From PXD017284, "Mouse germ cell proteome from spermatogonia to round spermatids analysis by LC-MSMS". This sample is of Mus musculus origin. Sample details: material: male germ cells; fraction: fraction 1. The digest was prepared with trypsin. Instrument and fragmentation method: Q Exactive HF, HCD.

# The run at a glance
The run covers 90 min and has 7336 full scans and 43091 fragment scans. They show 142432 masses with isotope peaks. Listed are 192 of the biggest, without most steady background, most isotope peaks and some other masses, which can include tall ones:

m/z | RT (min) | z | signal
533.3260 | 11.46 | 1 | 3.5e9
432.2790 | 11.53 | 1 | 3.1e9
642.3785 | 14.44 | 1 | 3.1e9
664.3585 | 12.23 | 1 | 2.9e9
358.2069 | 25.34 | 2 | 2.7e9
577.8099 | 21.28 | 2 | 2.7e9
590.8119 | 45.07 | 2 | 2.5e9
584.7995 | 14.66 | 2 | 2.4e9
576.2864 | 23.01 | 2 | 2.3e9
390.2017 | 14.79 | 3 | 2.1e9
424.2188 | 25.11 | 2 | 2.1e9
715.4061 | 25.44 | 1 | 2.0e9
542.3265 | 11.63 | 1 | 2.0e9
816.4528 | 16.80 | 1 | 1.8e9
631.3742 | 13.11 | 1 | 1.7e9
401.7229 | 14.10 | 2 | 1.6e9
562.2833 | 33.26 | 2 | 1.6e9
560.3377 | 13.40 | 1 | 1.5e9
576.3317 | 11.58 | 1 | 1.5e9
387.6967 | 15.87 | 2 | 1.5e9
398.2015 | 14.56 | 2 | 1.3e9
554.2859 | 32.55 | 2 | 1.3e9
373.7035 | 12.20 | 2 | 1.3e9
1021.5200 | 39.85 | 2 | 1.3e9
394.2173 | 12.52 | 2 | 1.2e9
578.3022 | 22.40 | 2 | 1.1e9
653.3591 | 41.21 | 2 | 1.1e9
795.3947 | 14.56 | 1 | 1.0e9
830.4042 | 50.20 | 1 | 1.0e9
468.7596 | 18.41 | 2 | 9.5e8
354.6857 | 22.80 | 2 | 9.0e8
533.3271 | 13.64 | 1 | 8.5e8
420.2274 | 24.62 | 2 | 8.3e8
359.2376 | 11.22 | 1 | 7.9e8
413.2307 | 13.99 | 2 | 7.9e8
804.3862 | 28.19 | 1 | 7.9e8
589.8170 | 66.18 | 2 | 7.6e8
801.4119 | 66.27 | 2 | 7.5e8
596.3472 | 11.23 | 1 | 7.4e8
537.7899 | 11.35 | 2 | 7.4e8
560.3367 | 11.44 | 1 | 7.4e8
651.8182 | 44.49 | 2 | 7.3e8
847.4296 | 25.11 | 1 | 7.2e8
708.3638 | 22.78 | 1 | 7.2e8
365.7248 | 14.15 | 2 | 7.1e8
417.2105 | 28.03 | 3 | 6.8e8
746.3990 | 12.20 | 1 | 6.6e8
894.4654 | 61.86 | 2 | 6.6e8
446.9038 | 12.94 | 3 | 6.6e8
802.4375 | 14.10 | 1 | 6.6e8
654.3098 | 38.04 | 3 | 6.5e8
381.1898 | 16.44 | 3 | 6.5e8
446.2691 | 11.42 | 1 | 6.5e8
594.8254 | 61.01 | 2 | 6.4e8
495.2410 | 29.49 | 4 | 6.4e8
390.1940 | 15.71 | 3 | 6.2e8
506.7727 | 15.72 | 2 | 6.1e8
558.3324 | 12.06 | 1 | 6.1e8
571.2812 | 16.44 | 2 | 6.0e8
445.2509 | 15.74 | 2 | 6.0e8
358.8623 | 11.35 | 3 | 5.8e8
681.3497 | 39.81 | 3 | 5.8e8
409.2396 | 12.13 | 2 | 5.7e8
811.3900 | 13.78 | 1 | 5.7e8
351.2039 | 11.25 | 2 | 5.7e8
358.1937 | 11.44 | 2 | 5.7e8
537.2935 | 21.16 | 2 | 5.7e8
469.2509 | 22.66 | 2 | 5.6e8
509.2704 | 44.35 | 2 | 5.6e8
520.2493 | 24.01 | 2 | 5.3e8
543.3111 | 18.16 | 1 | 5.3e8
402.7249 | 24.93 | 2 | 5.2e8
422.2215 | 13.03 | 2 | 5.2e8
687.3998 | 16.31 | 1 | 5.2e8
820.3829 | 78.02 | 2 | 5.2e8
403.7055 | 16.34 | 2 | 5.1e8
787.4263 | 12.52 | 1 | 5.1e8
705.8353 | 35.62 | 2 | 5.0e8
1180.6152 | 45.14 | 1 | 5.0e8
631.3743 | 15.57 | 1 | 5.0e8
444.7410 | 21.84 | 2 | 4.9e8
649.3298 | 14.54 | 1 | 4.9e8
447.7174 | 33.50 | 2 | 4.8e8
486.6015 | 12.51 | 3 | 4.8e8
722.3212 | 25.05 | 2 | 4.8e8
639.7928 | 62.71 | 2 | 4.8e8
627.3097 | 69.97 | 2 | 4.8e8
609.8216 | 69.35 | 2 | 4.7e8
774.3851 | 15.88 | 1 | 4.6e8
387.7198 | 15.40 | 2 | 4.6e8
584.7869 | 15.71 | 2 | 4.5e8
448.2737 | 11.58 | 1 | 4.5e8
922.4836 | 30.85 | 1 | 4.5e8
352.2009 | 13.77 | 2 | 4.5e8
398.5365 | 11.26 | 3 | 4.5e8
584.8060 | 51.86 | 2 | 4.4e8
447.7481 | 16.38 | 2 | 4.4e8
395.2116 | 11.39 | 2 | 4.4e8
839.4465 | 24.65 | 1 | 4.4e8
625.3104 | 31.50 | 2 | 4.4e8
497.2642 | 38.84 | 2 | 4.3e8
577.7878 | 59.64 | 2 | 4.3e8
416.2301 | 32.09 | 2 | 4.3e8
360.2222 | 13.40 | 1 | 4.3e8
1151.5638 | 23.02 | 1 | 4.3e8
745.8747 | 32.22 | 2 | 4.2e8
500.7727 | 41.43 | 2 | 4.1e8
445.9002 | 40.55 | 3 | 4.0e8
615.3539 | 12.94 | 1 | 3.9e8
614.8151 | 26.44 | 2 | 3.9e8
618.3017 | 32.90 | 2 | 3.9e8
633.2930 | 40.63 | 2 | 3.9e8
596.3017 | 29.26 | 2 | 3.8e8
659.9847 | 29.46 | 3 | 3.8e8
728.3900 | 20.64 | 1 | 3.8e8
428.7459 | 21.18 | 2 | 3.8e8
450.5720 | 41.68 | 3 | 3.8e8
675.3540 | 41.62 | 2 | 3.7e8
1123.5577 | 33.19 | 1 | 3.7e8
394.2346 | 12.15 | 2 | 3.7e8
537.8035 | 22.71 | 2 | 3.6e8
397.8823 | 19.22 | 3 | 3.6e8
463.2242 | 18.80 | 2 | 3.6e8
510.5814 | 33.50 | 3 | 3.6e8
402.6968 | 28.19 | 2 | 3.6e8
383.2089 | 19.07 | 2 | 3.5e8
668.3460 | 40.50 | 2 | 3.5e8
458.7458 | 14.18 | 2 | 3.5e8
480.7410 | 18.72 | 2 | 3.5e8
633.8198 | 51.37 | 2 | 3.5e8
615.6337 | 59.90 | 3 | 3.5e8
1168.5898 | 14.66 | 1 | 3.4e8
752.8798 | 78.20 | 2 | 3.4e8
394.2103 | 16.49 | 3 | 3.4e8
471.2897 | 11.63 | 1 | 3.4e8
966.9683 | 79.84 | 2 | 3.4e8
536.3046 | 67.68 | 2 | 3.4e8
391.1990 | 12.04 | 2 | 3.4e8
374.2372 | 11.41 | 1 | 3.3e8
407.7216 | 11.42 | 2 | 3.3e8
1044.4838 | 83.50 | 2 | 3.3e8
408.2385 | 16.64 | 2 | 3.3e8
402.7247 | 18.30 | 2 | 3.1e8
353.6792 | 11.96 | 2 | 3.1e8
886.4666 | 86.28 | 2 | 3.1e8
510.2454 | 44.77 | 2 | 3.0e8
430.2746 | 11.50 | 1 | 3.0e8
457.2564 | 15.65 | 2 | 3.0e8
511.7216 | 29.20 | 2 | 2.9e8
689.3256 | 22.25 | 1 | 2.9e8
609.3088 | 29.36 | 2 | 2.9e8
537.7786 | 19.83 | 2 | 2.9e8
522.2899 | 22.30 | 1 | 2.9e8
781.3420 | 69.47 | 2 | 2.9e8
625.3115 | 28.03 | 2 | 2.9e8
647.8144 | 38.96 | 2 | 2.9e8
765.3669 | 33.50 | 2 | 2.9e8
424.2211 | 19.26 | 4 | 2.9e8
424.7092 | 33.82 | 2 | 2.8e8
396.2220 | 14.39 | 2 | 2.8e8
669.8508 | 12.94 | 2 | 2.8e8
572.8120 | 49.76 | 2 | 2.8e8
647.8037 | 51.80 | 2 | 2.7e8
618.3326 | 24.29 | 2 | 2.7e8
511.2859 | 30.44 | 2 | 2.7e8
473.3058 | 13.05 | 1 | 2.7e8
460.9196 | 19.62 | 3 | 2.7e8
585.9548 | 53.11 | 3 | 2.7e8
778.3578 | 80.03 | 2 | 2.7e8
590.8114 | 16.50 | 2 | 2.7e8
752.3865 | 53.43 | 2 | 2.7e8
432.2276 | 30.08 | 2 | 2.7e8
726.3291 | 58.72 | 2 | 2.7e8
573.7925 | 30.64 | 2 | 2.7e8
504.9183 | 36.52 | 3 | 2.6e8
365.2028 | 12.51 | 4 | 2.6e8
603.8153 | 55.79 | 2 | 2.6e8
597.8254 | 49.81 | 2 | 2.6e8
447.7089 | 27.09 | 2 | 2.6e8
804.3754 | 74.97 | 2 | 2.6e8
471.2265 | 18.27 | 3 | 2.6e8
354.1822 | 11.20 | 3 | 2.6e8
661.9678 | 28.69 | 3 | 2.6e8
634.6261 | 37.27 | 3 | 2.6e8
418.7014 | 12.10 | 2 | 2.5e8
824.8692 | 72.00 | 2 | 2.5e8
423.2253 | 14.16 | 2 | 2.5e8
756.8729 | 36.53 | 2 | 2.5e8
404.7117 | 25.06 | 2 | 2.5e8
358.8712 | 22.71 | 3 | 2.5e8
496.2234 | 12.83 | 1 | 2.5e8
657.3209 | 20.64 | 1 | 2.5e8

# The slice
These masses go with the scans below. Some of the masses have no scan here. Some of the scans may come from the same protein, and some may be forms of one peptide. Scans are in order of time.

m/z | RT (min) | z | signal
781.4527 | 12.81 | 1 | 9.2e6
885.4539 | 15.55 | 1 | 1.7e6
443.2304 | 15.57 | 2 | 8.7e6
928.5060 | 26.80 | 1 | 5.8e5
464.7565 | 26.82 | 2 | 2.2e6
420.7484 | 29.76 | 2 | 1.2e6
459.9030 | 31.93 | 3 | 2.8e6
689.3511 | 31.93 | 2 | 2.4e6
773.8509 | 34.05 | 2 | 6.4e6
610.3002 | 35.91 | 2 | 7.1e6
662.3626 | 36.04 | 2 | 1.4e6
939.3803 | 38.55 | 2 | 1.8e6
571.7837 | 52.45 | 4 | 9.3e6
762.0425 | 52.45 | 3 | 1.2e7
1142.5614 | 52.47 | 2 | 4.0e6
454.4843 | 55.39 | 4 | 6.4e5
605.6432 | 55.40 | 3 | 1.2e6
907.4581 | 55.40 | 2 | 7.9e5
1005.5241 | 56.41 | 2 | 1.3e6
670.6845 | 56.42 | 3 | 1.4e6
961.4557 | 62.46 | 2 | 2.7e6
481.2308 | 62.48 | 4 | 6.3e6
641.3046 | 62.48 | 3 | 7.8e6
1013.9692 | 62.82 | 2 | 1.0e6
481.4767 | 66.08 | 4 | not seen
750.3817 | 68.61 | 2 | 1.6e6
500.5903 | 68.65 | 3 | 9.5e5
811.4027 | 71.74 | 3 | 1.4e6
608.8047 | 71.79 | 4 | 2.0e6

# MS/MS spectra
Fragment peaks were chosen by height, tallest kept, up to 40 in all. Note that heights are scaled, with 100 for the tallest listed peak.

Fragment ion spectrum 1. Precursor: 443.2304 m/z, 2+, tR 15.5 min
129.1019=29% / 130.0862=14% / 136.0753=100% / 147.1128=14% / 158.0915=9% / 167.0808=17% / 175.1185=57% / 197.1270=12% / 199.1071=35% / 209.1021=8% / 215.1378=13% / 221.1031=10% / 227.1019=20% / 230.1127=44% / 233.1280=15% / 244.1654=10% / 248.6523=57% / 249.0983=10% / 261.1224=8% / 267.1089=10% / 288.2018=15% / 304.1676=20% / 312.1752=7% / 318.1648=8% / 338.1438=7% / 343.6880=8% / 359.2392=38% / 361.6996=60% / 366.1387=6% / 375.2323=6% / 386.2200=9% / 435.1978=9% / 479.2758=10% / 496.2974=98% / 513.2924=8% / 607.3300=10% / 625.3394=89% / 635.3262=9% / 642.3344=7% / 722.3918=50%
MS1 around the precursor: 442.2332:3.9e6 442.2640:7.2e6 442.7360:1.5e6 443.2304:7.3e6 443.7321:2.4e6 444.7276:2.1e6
What each peak is:
- 175.1185: y1
- 288.2018: y2
- 359.2392: y3
- 496.2974: y4
- 248.6523: y4++
- 625.3394: y5
- 722.3918: y6
- 361.6996: y6++
- 261.1224: b2
- 158.0915: y1-NH3
- 479.2758: y4-NH3
- 607.3300: y5-H2O
- 304.1676: y5-H2O++
- 233.1280: a2
- 199.1071: internal PE-CO
- 209.1021: internal HA
- 227.1019: internal PE
- 249.0983: internal EH-H2O
- 267.1089: internal EH
- 338.1438: internal EHA
- 435.1978: internal PEHA
- 136.0753: Imm-Y
Top hit: YPEHAIR (prob. 99%)
From: DNA replication licensing factor MCM5 (Mcm5, P49718)

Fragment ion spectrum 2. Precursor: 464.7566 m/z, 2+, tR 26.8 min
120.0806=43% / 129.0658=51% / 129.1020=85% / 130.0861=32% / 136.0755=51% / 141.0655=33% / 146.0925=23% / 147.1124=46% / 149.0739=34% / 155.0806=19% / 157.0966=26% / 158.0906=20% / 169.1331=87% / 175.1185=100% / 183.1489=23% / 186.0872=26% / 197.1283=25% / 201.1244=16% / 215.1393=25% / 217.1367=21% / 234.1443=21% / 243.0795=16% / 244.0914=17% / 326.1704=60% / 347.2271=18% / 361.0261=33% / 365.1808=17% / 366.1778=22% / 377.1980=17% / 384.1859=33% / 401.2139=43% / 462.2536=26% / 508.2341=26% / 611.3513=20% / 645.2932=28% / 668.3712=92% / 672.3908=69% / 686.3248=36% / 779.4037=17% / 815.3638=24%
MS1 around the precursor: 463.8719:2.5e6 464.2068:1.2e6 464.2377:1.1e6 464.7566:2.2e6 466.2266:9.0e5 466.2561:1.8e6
What each peak is:
- 147.1124: y1
- 234.1443: y2
- 347.2271: y3
- 462.2536: y4
- 672.3908: y6
- 129.0658: b2
- 129.1020: y1-H2O
- 130.0861: y1-NH3
Top hit: AGQPIDLSK (prob. 99%)
From: Coiled-coil and C2 domain-containing protein 1B (Cc2d1b, Q8BRN9)

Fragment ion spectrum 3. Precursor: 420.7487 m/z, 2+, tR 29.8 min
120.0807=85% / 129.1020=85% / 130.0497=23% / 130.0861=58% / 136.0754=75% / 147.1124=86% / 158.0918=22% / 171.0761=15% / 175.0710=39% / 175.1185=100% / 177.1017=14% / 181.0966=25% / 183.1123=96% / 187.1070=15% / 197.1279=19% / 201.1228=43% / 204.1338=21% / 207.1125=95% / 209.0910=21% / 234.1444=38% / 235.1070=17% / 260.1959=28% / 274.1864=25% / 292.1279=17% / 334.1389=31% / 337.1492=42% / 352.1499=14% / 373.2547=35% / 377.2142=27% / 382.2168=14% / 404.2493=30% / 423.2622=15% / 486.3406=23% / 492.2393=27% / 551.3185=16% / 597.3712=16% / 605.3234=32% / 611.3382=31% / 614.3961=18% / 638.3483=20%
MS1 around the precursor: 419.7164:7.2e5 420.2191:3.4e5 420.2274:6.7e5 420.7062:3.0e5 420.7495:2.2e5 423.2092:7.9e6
What each peak is:
- 175.1185: y1
- 274.1864: y2
- 373.2547: y3
- 486.3406: y4
- 614.3961: y5
- 158.0918: y1-NH3
- 597.3712: y5-NH3
- 209.0910: b2-H2O
- 337.1492: b3-H2O
Top hit: EPQLVVR (prob. 99%)
From: Alpha-ketoglutarate-dependent dioxygenase alkB homolog 3 (Alkbh3, Q8K1E6)

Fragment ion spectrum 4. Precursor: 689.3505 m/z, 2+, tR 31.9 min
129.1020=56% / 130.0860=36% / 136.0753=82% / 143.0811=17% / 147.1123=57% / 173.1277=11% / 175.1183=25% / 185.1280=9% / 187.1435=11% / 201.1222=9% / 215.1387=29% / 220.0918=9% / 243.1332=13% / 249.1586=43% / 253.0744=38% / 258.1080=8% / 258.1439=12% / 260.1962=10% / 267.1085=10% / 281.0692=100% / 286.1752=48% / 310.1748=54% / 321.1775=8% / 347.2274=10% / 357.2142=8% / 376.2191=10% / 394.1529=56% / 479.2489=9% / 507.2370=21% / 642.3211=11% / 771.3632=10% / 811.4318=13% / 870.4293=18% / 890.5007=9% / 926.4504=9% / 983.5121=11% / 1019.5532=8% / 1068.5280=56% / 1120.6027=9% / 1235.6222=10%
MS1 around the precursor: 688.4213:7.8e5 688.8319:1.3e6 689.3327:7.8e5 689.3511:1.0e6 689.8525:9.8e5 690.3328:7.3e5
What each peak is:
- 147.1123: y1
- 310.1748: y2
- 890.5007: y7
- 1019.5532: y8
- 1120.6027: y9
- 1235.6222: y10
- 143.0811: b2
- 258.1080: b3
- 1068.5280: b10
- 129.1020: y1-H2O
- 130.0860: y1-NH3
- 136.0753: Imm-Y
Top hit: AADTEVRPLDYK (prob. 99%)
From: Zinc finger ZZ-type and EF-hand domain-containing protein 1 (Zzef1, Q5SSH7)

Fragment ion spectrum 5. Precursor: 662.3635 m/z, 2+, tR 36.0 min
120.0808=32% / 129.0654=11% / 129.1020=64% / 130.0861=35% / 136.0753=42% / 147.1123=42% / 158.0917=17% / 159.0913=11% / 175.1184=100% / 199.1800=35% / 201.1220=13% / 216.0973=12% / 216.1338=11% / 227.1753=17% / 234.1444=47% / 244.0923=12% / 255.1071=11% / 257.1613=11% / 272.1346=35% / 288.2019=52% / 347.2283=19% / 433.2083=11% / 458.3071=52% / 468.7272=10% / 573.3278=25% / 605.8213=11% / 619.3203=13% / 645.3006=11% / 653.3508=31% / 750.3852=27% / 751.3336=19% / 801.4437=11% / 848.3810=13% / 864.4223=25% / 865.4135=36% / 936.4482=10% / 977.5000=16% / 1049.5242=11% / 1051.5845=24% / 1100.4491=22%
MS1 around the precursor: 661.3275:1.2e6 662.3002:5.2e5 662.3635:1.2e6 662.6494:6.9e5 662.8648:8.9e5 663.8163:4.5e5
What each peak is:
- 175.1184: y1
- 458.3071: y4
- 573.3278: y5
- 801.4437: y7
- 1051.5845: y9
- 272.1346: b2
- 750.3852: b6
- 865.4135: b7
- 433.2083: b7++
- 936.4482: b8
- 468.7272: b8++
- 1049.5242: b9
- 158.0917: y1-NH3
- 257.1613: y2-NH3
- 255.1071: b2-NH3
- 848.3810: b7-NH3
- 653.3508: p-NH3++
- 199.1800: internal II-CO
- 227.1753: internal II
Top hit: RDHIIDDALVR as its M+1 isotope (prob. 99%)
From: Ubiquitin-protein ligase E3A (Ube3a, O08759)

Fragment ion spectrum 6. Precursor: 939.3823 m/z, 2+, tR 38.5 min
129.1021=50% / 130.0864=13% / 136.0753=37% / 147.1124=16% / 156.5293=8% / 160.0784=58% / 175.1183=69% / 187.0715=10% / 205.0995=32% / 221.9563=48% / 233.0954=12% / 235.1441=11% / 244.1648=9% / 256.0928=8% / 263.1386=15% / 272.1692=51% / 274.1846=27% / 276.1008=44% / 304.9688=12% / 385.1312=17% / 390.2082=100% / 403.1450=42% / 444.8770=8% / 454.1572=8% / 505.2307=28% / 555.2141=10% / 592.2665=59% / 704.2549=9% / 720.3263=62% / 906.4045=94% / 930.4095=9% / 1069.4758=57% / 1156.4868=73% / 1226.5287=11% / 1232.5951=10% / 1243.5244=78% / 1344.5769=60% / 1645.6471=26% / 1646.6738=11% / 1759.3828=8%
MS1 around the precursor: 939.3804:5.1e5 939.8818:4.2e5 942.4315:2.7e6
What each peak is:
- 175.1183: y1
- 390.2082: y4
- 505.2307: y5
- 592.2665: y6
- 720.3263: y7
- 906.4045: y8
- 1069.4758: y9
- 1156.4868: y10
- 1243.5244: y11
- 1344.5769: y12
- 1645.6471: y15
- 233.0954: b2
- 704.2549: b7-H2O
- 205.0995: a2
- 187.0715: internal GE
- 403.1450: internal TN(deam)GE
- 136.0753: Imm-Y
Top hit: MTN(deam)GETSSYWQSDGSAR (prob. 90%)
From: Zinc finger ZZ-type and EF-hand domain-containing protein 1 (Zzef1, Q5SSH7)

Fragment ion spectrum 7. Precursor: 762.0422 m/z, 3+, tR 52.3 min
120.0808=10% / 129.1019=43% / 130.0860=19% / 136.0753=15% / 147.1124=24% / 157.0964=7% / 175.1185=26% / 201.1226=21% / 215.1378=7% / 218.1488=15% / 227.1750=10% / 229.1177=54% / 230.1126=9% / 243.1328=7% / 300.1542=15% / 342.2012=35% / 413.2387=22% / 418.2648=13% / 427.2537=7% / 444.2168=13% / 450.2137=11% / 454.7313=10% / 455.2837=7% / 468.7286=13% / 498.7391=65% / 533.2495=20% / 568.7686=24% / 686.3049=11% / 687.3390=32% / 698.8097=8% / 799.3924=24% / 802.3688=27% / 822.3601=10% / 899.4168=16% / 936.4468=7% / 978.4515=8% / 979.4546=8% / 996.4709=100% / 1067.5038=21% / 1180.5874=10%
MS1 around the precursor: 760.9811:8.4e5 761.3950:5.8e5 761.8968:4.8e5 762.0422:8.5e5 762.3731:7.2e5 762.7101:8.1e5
What each peak is:
- 147.1124: y1
- 218.1488: y2
- 418.2648: y4
- 686.3049: b6
- 799.3924: b7
- 936.4468: b8
- 468.7286: b8++
- 533.2495: b9++
- 568.7686: b10++
- 698.8097: b12++
- 129.1019: y1-H2O
- 130.0860: y1-NH3
- 201.1226: y2-NH3
Top hit: EDDRVAIHEAMEQQTISIAK (prob. 90%)
From: DNA replication licensing factor MCM5 (Mcm5, P49718)

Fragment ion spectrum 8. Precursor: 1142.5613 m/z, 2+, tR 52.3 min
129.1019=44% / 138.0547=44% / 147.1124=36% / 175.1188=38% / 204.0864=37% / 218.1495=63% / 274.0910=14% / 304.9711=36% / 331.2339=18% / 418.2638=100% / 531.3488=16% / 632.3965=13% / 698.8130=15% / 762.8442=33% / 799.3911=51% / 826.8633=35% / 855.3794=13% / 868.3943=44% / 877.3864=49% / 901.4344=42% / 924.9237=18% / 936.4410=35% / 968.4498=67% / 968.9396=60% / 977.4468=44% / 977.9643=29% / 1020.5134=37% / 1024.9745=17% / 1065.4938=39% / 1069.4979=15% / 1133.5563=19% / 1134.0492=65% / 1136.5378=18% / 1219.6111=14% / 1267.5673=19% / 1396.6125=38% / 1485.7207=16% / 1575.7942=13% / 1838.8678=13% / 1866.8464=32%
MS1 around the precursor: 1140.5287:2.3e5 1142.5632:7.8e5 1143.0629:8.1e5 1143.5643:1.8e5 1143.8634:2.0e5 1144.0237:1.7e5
Same neutral mass as scan 7, in a different charge state and at about the same time. Shared peaks include scan 7's b7, b8, b12++, y1, y2 and y4.
What each peak is:
- 147.1124: y1
- 218.1495: y2
- 331.2339: y3
- 418.2638: y4
- 531.3488: y5
- 632.3965: y6
- 1219.6111: y11
- 1485.7207: y13
- 1020.5134: y18++
- 799.3911: b7
- 936.4410: b8
- 1065.4938: b9
- 1136.5378: b10
- 1267.5673: b11
- 1396.6125: b12
- 698.8130: b12++
- 762.8442: b13++
- 826.8633: b14++
- 877.3864: b15++
- 1866.8464: b16
- 977.4468: b17++
- 1069.4979: b19++
- 129.1019: y1-H2O
- 868.3943: b15-H2O++
- 924.9237: b16-H2O++
- 968.4498: b17-H2O++
- 968.9396: b17-NH3++
- 1024.9745: b18-H2O++
- 1838.8678: a16
- 1133.5563: p-H2O++
- 1134.0492: p-NH3++
Top hit: EDDRVAIHEAMEQQTISIAK (prob. 99%)
From: DNA replication licensing factor MCM5 (Mcm5, P49718)

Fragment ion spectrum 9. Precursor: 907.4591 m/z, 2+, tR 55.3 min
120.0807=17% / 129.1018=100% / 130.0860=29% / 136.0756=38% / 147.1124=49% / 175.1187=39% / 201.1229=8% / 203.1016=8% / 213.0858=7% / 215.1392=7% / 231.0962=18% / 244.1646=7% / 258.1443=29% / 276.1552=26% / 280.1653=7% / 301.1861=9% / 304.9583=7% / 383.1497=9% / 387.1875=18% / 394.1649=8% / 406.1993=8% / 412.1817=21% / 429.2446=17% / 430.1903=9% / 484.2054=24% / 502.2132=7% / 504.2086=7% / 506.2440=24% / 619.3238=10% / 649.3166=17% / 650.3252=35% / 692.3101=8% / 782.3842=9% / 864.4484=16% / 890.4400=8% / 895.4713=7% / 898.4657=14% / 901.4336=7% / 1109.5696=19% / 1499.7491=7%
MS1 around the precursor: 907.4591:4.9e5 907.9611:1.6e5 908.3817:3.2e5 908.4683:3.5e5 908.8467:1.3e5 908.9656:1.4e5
What each peak is:
- 147.1124: y1
- 276.1552: y2
- 506.2440: y4
- 619.3238: y5
- 782.3842: y6
- 895.4713: y7
- 1109.5696: y9
- 1499.7491: y12
- 430.1903: b4
- 129.1018: y1-H2O
- 130.0860: y1-NH3
- 258.1443: y2-H2O
- 387.1875: y3-H2O
- 412.1817: b4-H2O
- 901.4336: b8-H2O
- 898.4657: p-H2O++
- 203.1016: internal TE-CO
- 213.0858: internal TE-H2O
- 215.1392: internal LT
- 231.0962: internal TE
- 120.0807: Imm-F
- 136.0756: Imm-Y
Top hit: EGKDFKDVIYLTEEK (prob. 99%)
From: Ubiquitin-protein ligase E3A (Ube3a, O08759)

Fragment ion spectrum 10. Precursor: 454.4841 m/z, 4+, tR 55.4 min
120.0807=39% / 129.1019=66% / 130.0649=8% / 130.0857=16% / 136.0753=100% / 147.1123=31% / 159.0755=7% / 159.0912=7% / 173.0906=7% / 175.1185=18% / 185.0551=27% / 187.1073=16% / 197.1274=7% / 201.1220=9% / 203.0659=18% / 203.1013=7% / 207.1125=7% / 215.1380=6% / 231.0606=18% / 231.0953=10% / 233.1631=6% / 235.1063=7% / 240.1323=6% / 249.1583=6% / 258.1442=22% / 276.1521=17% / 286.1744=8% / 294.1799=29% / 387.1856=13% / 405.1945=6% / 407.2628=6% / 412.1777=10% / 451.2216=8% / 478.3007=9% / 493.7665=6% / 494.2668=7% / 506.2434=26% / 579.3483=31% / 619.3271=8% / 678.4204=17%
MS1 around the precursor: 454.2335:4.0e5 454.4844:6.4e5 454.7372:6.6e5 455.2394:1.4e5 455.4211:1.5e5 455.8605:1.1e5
What each peak is:
- 147.1123: y1
- 276.1521: y2
- 405.1945: y3
- 203.1013: y3++
- 506.2434: y4
- 619.3271: y5
- 129.1019: y1-H2O
- 130.0857: y1-NH3
- 258.1442: y2-H2O
- 130.0649: y2-NH3++
- 387.1856: y3-H2O
- 412.1777: b4-H2O
- 451.2216: b8-H2O++
- 159.0755: a2
- 197.1274: internal LT-H2O
- 215.1380: internal LT
- 231.0953: internal TE
- 120.0807: Imm-F
- 136.0753: Imm-Y
Top hit: EGKDFKDVIYLTEEK as its M+1 isotope (prob. 90%)
From: Ubiquitin-protein ligase E3A (Ube3a, O08759)

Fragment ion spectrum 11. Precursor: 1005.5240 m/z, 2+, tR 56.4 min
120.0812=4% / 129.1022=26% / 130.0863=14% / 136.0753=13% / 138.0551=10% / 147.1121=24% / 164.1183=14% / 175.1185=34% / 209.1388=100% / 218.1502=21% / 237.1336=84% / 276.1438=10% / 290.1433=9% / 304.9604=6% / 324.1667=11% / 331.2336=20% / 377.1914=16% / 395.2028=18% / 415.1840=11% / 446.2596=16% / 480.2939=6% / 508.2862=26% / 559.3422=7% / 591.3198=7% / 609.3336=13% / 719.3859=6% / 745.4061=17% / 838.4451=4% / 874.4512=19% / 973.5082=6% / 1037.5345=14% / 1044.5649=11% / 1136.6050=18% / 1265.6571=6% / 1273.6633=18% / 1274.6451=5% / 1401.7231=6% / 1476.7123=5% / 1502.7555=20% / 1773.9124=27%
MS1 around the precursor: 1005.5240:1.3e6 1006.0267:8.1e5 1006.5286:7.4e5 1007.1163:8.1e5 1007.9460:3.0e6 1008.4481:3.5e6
What each peak is:
- 147.1121: y1
- 218.1502: y2
- 331.2336: y3
- 446.2596: y4
- 559.3422: y5
- 745.4061: y7
- 874.4512: y8
- 973.5082: y9
- 1044.5649: y10
- 1273.6633: y12
- 1401.7231: y13
- 1502.7555: y14
- 1773.9124: y17
- 237.1336: b2
- 324.1667: b3
- 395.2028: b4
- 508.2862: b5
- 609.3336: b6
- 838.4451: b8
- 1037.5345: b10
- 1136.6050: b11
- 1265.6571: b12
- 129.1022: y1-H2O
- 130.0863: y1-NH3
- 377.1914: b4-H2O
- 591.3198: b6-H2O
- 719.3859: b7-H2O
- 209.1388: a2
- 480.2939: a5
- 415.1840: internal VEGE
Top hit: HVSALTQTQAVEGEIDLAK (prob. 99%)
From: DNA replication licensing factor MCM5 (Mcm5, P49718)

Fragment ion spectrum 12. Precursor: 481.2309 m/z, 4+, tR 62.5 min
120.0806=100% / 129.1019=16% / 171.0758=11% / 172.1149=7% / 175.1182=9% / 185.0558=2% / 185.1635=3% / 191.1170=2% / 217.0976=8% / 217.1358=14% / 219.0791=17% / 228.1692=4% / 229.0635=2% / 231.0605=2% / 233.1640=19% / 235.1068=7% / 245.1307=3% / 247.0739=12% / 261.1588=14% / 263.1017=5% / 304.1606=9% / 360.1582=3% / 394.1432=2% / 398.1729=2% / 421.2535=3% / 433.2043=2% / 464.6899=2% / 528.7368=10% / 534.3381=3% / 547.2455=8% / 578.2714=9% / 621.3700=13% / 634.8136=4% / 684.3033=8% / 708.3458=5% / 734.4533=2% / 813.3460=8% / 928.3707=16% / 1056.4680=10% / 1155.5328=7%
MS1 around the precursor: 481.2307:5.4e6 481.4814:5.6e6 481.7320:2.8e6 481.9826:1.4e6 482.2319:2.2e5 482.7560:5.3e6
What each peak is:
- 175.1182: y1
- 304.1606: y2
- 433.2043: y3
- 547.2455: y4
- 684.3033: y5
- 813.3460: y6
- 928.3707: y7
- 464.6899: y7++
- 1056.4680: y8
- 528.7368: y8++
- 1155.5328: y9
- 578.2714: y9++
- 634.8136: y10++
- 708.3458: y11++
- 263.1017: b2
- 394.1432: b3
- 398.1729: y6-H2O++
- 235.1068: a2
- 217.1358: internal MI-CO
- 219.0791: internal DM-CO
- 228.1692: internal VK
- 233.1640: internal IF-CO
- 245.1307: internal MI
- 247.0739: internal DM
- 261.1588: internal IF
- 360.1582: internal DMI
- 120.0806: Imm-F
Top hit: FDMIFIVKDEHNEER (prob. 99%)
From: DNA replication licensing factor MCM5 (Mcm5, P49718)

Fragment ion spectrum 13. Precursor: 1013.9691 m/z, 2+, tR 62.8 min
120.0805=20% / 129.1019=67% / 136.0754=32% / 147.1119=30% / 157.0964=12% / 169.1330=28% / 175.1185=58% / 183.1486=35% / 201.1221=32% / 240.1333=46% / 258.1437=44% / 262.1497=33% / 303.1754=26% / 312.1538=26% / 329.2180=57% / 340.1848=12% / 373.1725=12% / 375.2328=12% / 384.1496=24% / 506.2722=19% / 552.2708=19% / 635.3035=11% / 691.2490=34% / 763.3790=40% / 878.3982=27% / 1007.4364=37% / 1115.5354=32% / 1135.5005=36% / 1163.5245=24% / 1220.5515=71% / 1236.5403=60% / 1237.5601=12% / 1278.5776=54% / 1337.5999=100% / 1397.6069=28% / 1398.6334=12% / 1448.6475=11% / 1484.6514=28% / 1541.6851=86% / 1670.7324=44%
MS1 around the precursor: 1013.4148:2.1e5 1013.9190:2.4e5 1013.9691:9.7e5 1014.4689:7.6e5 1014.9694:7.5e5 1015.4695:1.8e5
What each peak is:
- 175.1185: y1
- 262.1497: y2
- 375.2328: y3
- 506.2722: y4
- 763.3790: y6
- 878.3982: y7
- 1007.4364: y8
- 1135.5005: y9
- 1236.5403: y10
- 1337.5999: y11
- 1484.6514: y12
- 1541.6851: y13
- 1670.7324: y14
- 201.1221: b2
- 258.1437: b3
- 240.1333: b3-H2O
- 129.1019: internal GV-CO
- 157.0964: internal GV
- 373.1725: internal SGVE
- 120.0805: Imm-F
Top hit: LSGVEGFTTQEDQEMLSR (prob. 99%)
From: DNA replication licensing factor MCM5 (Mcm5, P49718)

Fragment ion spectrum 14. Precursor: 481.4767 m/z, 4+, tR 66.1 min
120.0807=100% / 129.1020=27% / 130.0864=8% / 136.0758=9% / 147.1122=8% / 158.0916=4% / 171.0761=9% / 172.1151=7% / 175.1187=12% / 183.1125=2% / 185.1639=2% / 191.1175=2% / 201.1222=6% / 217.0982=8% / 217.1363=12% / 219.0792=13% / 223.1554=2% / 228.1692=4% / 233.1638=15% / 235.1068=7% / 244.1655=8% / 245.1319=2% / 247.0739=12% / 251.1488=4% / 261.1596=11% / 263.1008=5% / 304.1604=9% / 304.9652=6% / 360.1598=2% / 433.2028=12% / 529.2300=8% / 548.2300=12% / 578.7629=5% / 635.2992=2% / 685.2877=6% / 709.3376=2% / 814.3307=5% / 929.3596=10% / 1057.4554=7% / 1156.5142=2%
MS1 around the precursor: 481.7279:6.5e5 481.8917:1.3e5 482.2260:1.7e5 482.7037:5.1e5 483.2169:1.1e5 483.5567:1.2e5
Compared with scan 12, the neutral mass is about 0.98 Da heavier. Recurring here: scan 12's b2, y1, y2 and y3. Moved by the same mass: that scan's y4 to 548.2300, y5 to 685.2877, y6 to 814.3307, y7 to 929.3596, y8 to 1057.4554.
What each peak is:
- 175.1187: y1
- 304.1604: y2
- 433.2028: y3
- 548.2300: y4
- 685.2877: y5
- 814.3307: y6
- 929.3596: y7
- 1057.4554: y8
- 529.2300: y8++
- 1156.5142: y9
- 578.7629: y9++
- 635.2992: y10++
- 263.1008: b2
- 158.0916: y1-NH3
- 235.1068: a2
- 217.1363: internal MI-CO
- 219.0792: internal DM-CO
- 228.1692: internal VK
- 233.1638: internal IF-CO
- 245.1319: internal MI
- 247.0739: internal DM
- 261.1596: internal IF
- 360.1598: internal DMI
- 120.0807: Imm-F
Top hit: FDMIFIVKDEHN(deam)EER (prob. 99%)
From: DNA replication licensing factor MCM5 (Mcm5, P49718)

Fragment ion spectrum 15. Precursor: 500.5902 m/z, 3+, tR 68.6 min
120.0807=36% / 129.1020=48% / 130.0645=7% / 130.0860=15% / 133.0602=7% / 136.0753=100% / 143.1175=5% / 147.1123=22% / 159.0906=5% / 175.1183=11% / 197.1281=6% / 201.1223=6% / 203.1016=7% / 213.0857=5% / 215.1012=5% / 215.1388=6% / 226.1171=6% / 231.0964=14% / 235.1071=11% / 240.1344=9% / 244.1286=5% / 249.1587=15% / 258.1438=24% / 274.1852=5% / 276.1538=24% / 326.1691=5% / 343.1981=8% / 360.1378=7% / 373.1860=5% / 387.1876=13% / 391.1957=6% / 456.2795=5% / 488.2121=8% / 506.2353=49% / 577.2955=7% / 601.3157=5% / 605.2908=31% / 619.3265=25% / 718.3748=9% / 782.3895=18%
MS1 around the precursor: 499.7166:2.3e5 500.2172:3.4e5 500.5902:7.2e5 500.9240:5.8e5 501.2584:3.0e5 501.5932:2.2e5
Compared with scan 9, this peptide measures about 314.15 Da lighter. Recurring here: scan 9's y1, y2, y5 and y6.
What each peak is:
- 147.1123: y1
- 276.1538: y2
- 203.1016: y3++
- 619.3265: y5
- 782.3895: y6
- 391.1957: b3
- 605.2908: b5
- 718.3748: b6
- 129.1020: y1-H2O
- 130.0860: y1-NH3
- 258.1438: y2-H2O
- 387.1876: y3-H2O
- 601.3157: y5-H2O
- 373.1860: b3-H2O
- 488.2121: b4-H2O
- 235.1071: a2
- 577.2955: a5
- 197.1281: internal LT-H2O
- 213.0857: internal TE-H2O
- 215.1012: internal DV
- 215.1388: internal LT
- 231.0964: internal TE
- 244.1286: internal KD
- 343.1981: internal KDV
- 360.1378: internal TEE
- 456.2795: internal KDVI
- 120.0807: Imm-F
- 136.0753: Imm-Y
Top hit: DFKDVIYLTEEK (prob. 98%)
From: Ubiquitin-protein ligase E3A (Ube3a, O08759)

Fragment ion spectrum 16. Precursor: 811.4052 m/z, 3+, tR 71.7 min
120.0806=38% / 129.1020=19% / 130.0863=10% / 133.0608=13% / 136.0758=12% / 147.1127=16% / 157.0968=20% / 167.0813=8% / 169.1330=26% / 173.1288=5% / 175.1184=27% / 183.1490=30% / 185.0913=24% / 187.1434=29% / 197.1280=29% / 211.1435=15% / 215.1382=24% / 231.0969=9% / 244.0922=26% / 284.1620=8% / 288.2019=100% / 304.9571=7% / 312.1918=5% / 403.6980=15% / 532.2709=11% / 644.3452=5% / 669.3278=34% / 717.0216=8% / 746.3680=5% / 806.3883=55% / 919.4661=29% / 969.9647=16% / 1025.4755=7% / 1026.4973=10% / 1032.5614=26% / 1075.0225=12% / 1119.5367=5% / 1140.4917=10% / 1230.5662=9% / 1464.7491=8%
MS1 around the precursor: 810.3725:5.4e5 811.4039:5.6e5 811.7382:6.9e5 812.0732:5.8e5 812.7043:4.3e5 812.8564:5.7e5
What each peak is:
- 175.1184: y1
- 288.2019: y2
- 532.2709: y4
- 669.3278: y5
- 806.3883: y6
- 403.6980: y6++
- 919.4661: y7
- 1032.5614: y8
- 1464.7491: y12
- 969.9647: y16++
- 1026.4973: y17++
- 1075.0225: y18++
- 717.0216: y18+++
- 197.1280: b2
- 284.1620: b3
- 1025.4755: b10
- 1140.4917: b11
- 169.1330: a2
- 157.0968: internal PS-CO
- 167.0813: internal PS-H2O
- 183.1490: internal PL-CO
- 185.0913: internal PS
- 187.1434: internal LT-CO
- 211.1435: internal PL
- 215.1382: internal LT
- 312.1918: internal PLT
- 120.0806: Imm-F
Top hit: VPSPLTDEEGDFILIHHEDLR (prob. 99%)
From: Coiled-coil and C2 domain-containing protein 1B (Cc2d1b, Q8BRN9)

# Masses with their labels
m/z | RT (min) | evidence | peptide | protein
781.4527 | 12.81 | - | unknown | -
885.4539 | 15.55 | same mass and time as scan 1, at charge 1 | YPEHAIR | Mcm5
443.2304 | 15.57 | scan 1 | YPEHAIR | Mcm5
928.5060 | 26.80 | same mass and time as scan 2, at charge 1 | AGQPIDLSK | Cc2d1b
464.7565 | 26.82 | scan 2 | AGQPIDLSK | Cc2d1b
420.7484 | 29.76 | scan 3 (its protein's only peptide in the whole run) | EPQLVVR | Alkbh3 (rests on one peptide)
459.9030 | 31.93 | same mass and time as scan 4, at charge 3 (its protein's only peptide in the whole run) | AADTEVRPLDYK | Zzef1 (rests on one peptide)
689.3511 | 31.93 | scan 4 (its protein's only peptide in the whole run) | AADTEVRPLDYK | Zzef1 (rests on one peptide)
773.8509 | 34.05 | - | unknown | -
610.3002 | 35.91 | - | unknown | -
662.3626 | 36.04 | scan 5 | RDHIIDDALVR as its M+1 isotope | Ube3a
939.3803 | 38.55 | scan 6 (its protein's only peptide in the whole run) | MTN(deam)GETSSYWQSDGSAR | Zzef1 (rests on one peptide)
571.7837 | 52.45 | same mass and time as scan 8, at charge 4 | EDDRVAIHEAMEQQTISIAK | Mcm5
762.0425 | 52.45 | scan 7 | EDDRVAIHEAMEQQTISIAK | Mcm5
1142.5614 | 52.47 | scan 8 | EDDRVAIHEAMEQQTISIAK | Mcm5
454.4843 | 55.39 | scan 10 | EGKDFKDVIYLTEEK as its M+1 isotope | Ube3a
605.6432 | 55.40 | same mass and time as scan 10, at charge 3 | EGKDFKDVIYLTEEK as its M+1 isotope | Ube3a
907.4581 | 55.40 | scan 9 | EGKDFKDVIYLTEEK | Ube3a
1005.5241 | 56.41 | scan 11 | HVSALTQTQAVEGEIDLAK | Mcm5
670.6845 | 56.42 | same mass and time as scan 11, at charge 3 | HVSALTQTQAVEGEIDLAK | Mcm5
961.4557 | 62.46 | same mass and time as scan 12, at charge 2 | FDMIFIVKDEHNEER | Mcm5
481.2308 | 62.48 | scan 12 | FDMIFIVKDEHNEER | Mcm5
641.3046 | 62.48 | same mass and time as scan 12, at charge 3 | FDMIFIVKDEHNEER | Mcm5
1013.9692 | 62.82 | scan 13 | LSGVEGFTTQEDQEMLSR | Mcm5
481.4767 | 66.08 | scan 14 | FDMIFIVKDEHN(deam)EER | Mcm5
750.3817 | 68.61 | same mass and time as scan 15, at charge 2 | DFKDVIYLTEEK | Ube3a
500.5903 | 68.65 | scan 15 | DFKDVIYLTEEK | Ube3a
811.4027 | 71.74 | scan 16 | VPSPLTDEEGDFILIHHEDLR | Cc2d1b
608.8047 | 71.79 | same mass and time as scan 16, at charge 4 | VPSPLTDEEGDFILIHHEDLR | Cc2d1b

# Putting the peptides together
- Scans 1, 7, 8, 11, 12, 13 and 14: 5 peptides of DNA replication licensing factor MCM5 (Mcm5, P49718). These scans cover residues 452-471, 514-528, 540-558, 657-674 and 703-709 of its 734 residues.
- Scans 2 and 16: 2 peptides of Coiled-coil and C2 domain-containing protein 1B (Cc2d1b, Q8BRN9). These scans cover residues 572-601 of its 848 residues.
- Scans 4 and 6: 2 peptides of Zinc finger ZZ-type and EF-hand domain-containing protein 1 (Zzef1, Q5SSH7). These scans cover residues 268-284 and 2001-2012 of its 2924 residues.
- Scans 5, 9, 10 and 15: 3 peptides of Ubiquitin-protein ligase E3A (Ube3a, O08759). These scans cover residues 113-127 and 524-534 of its 870 residues.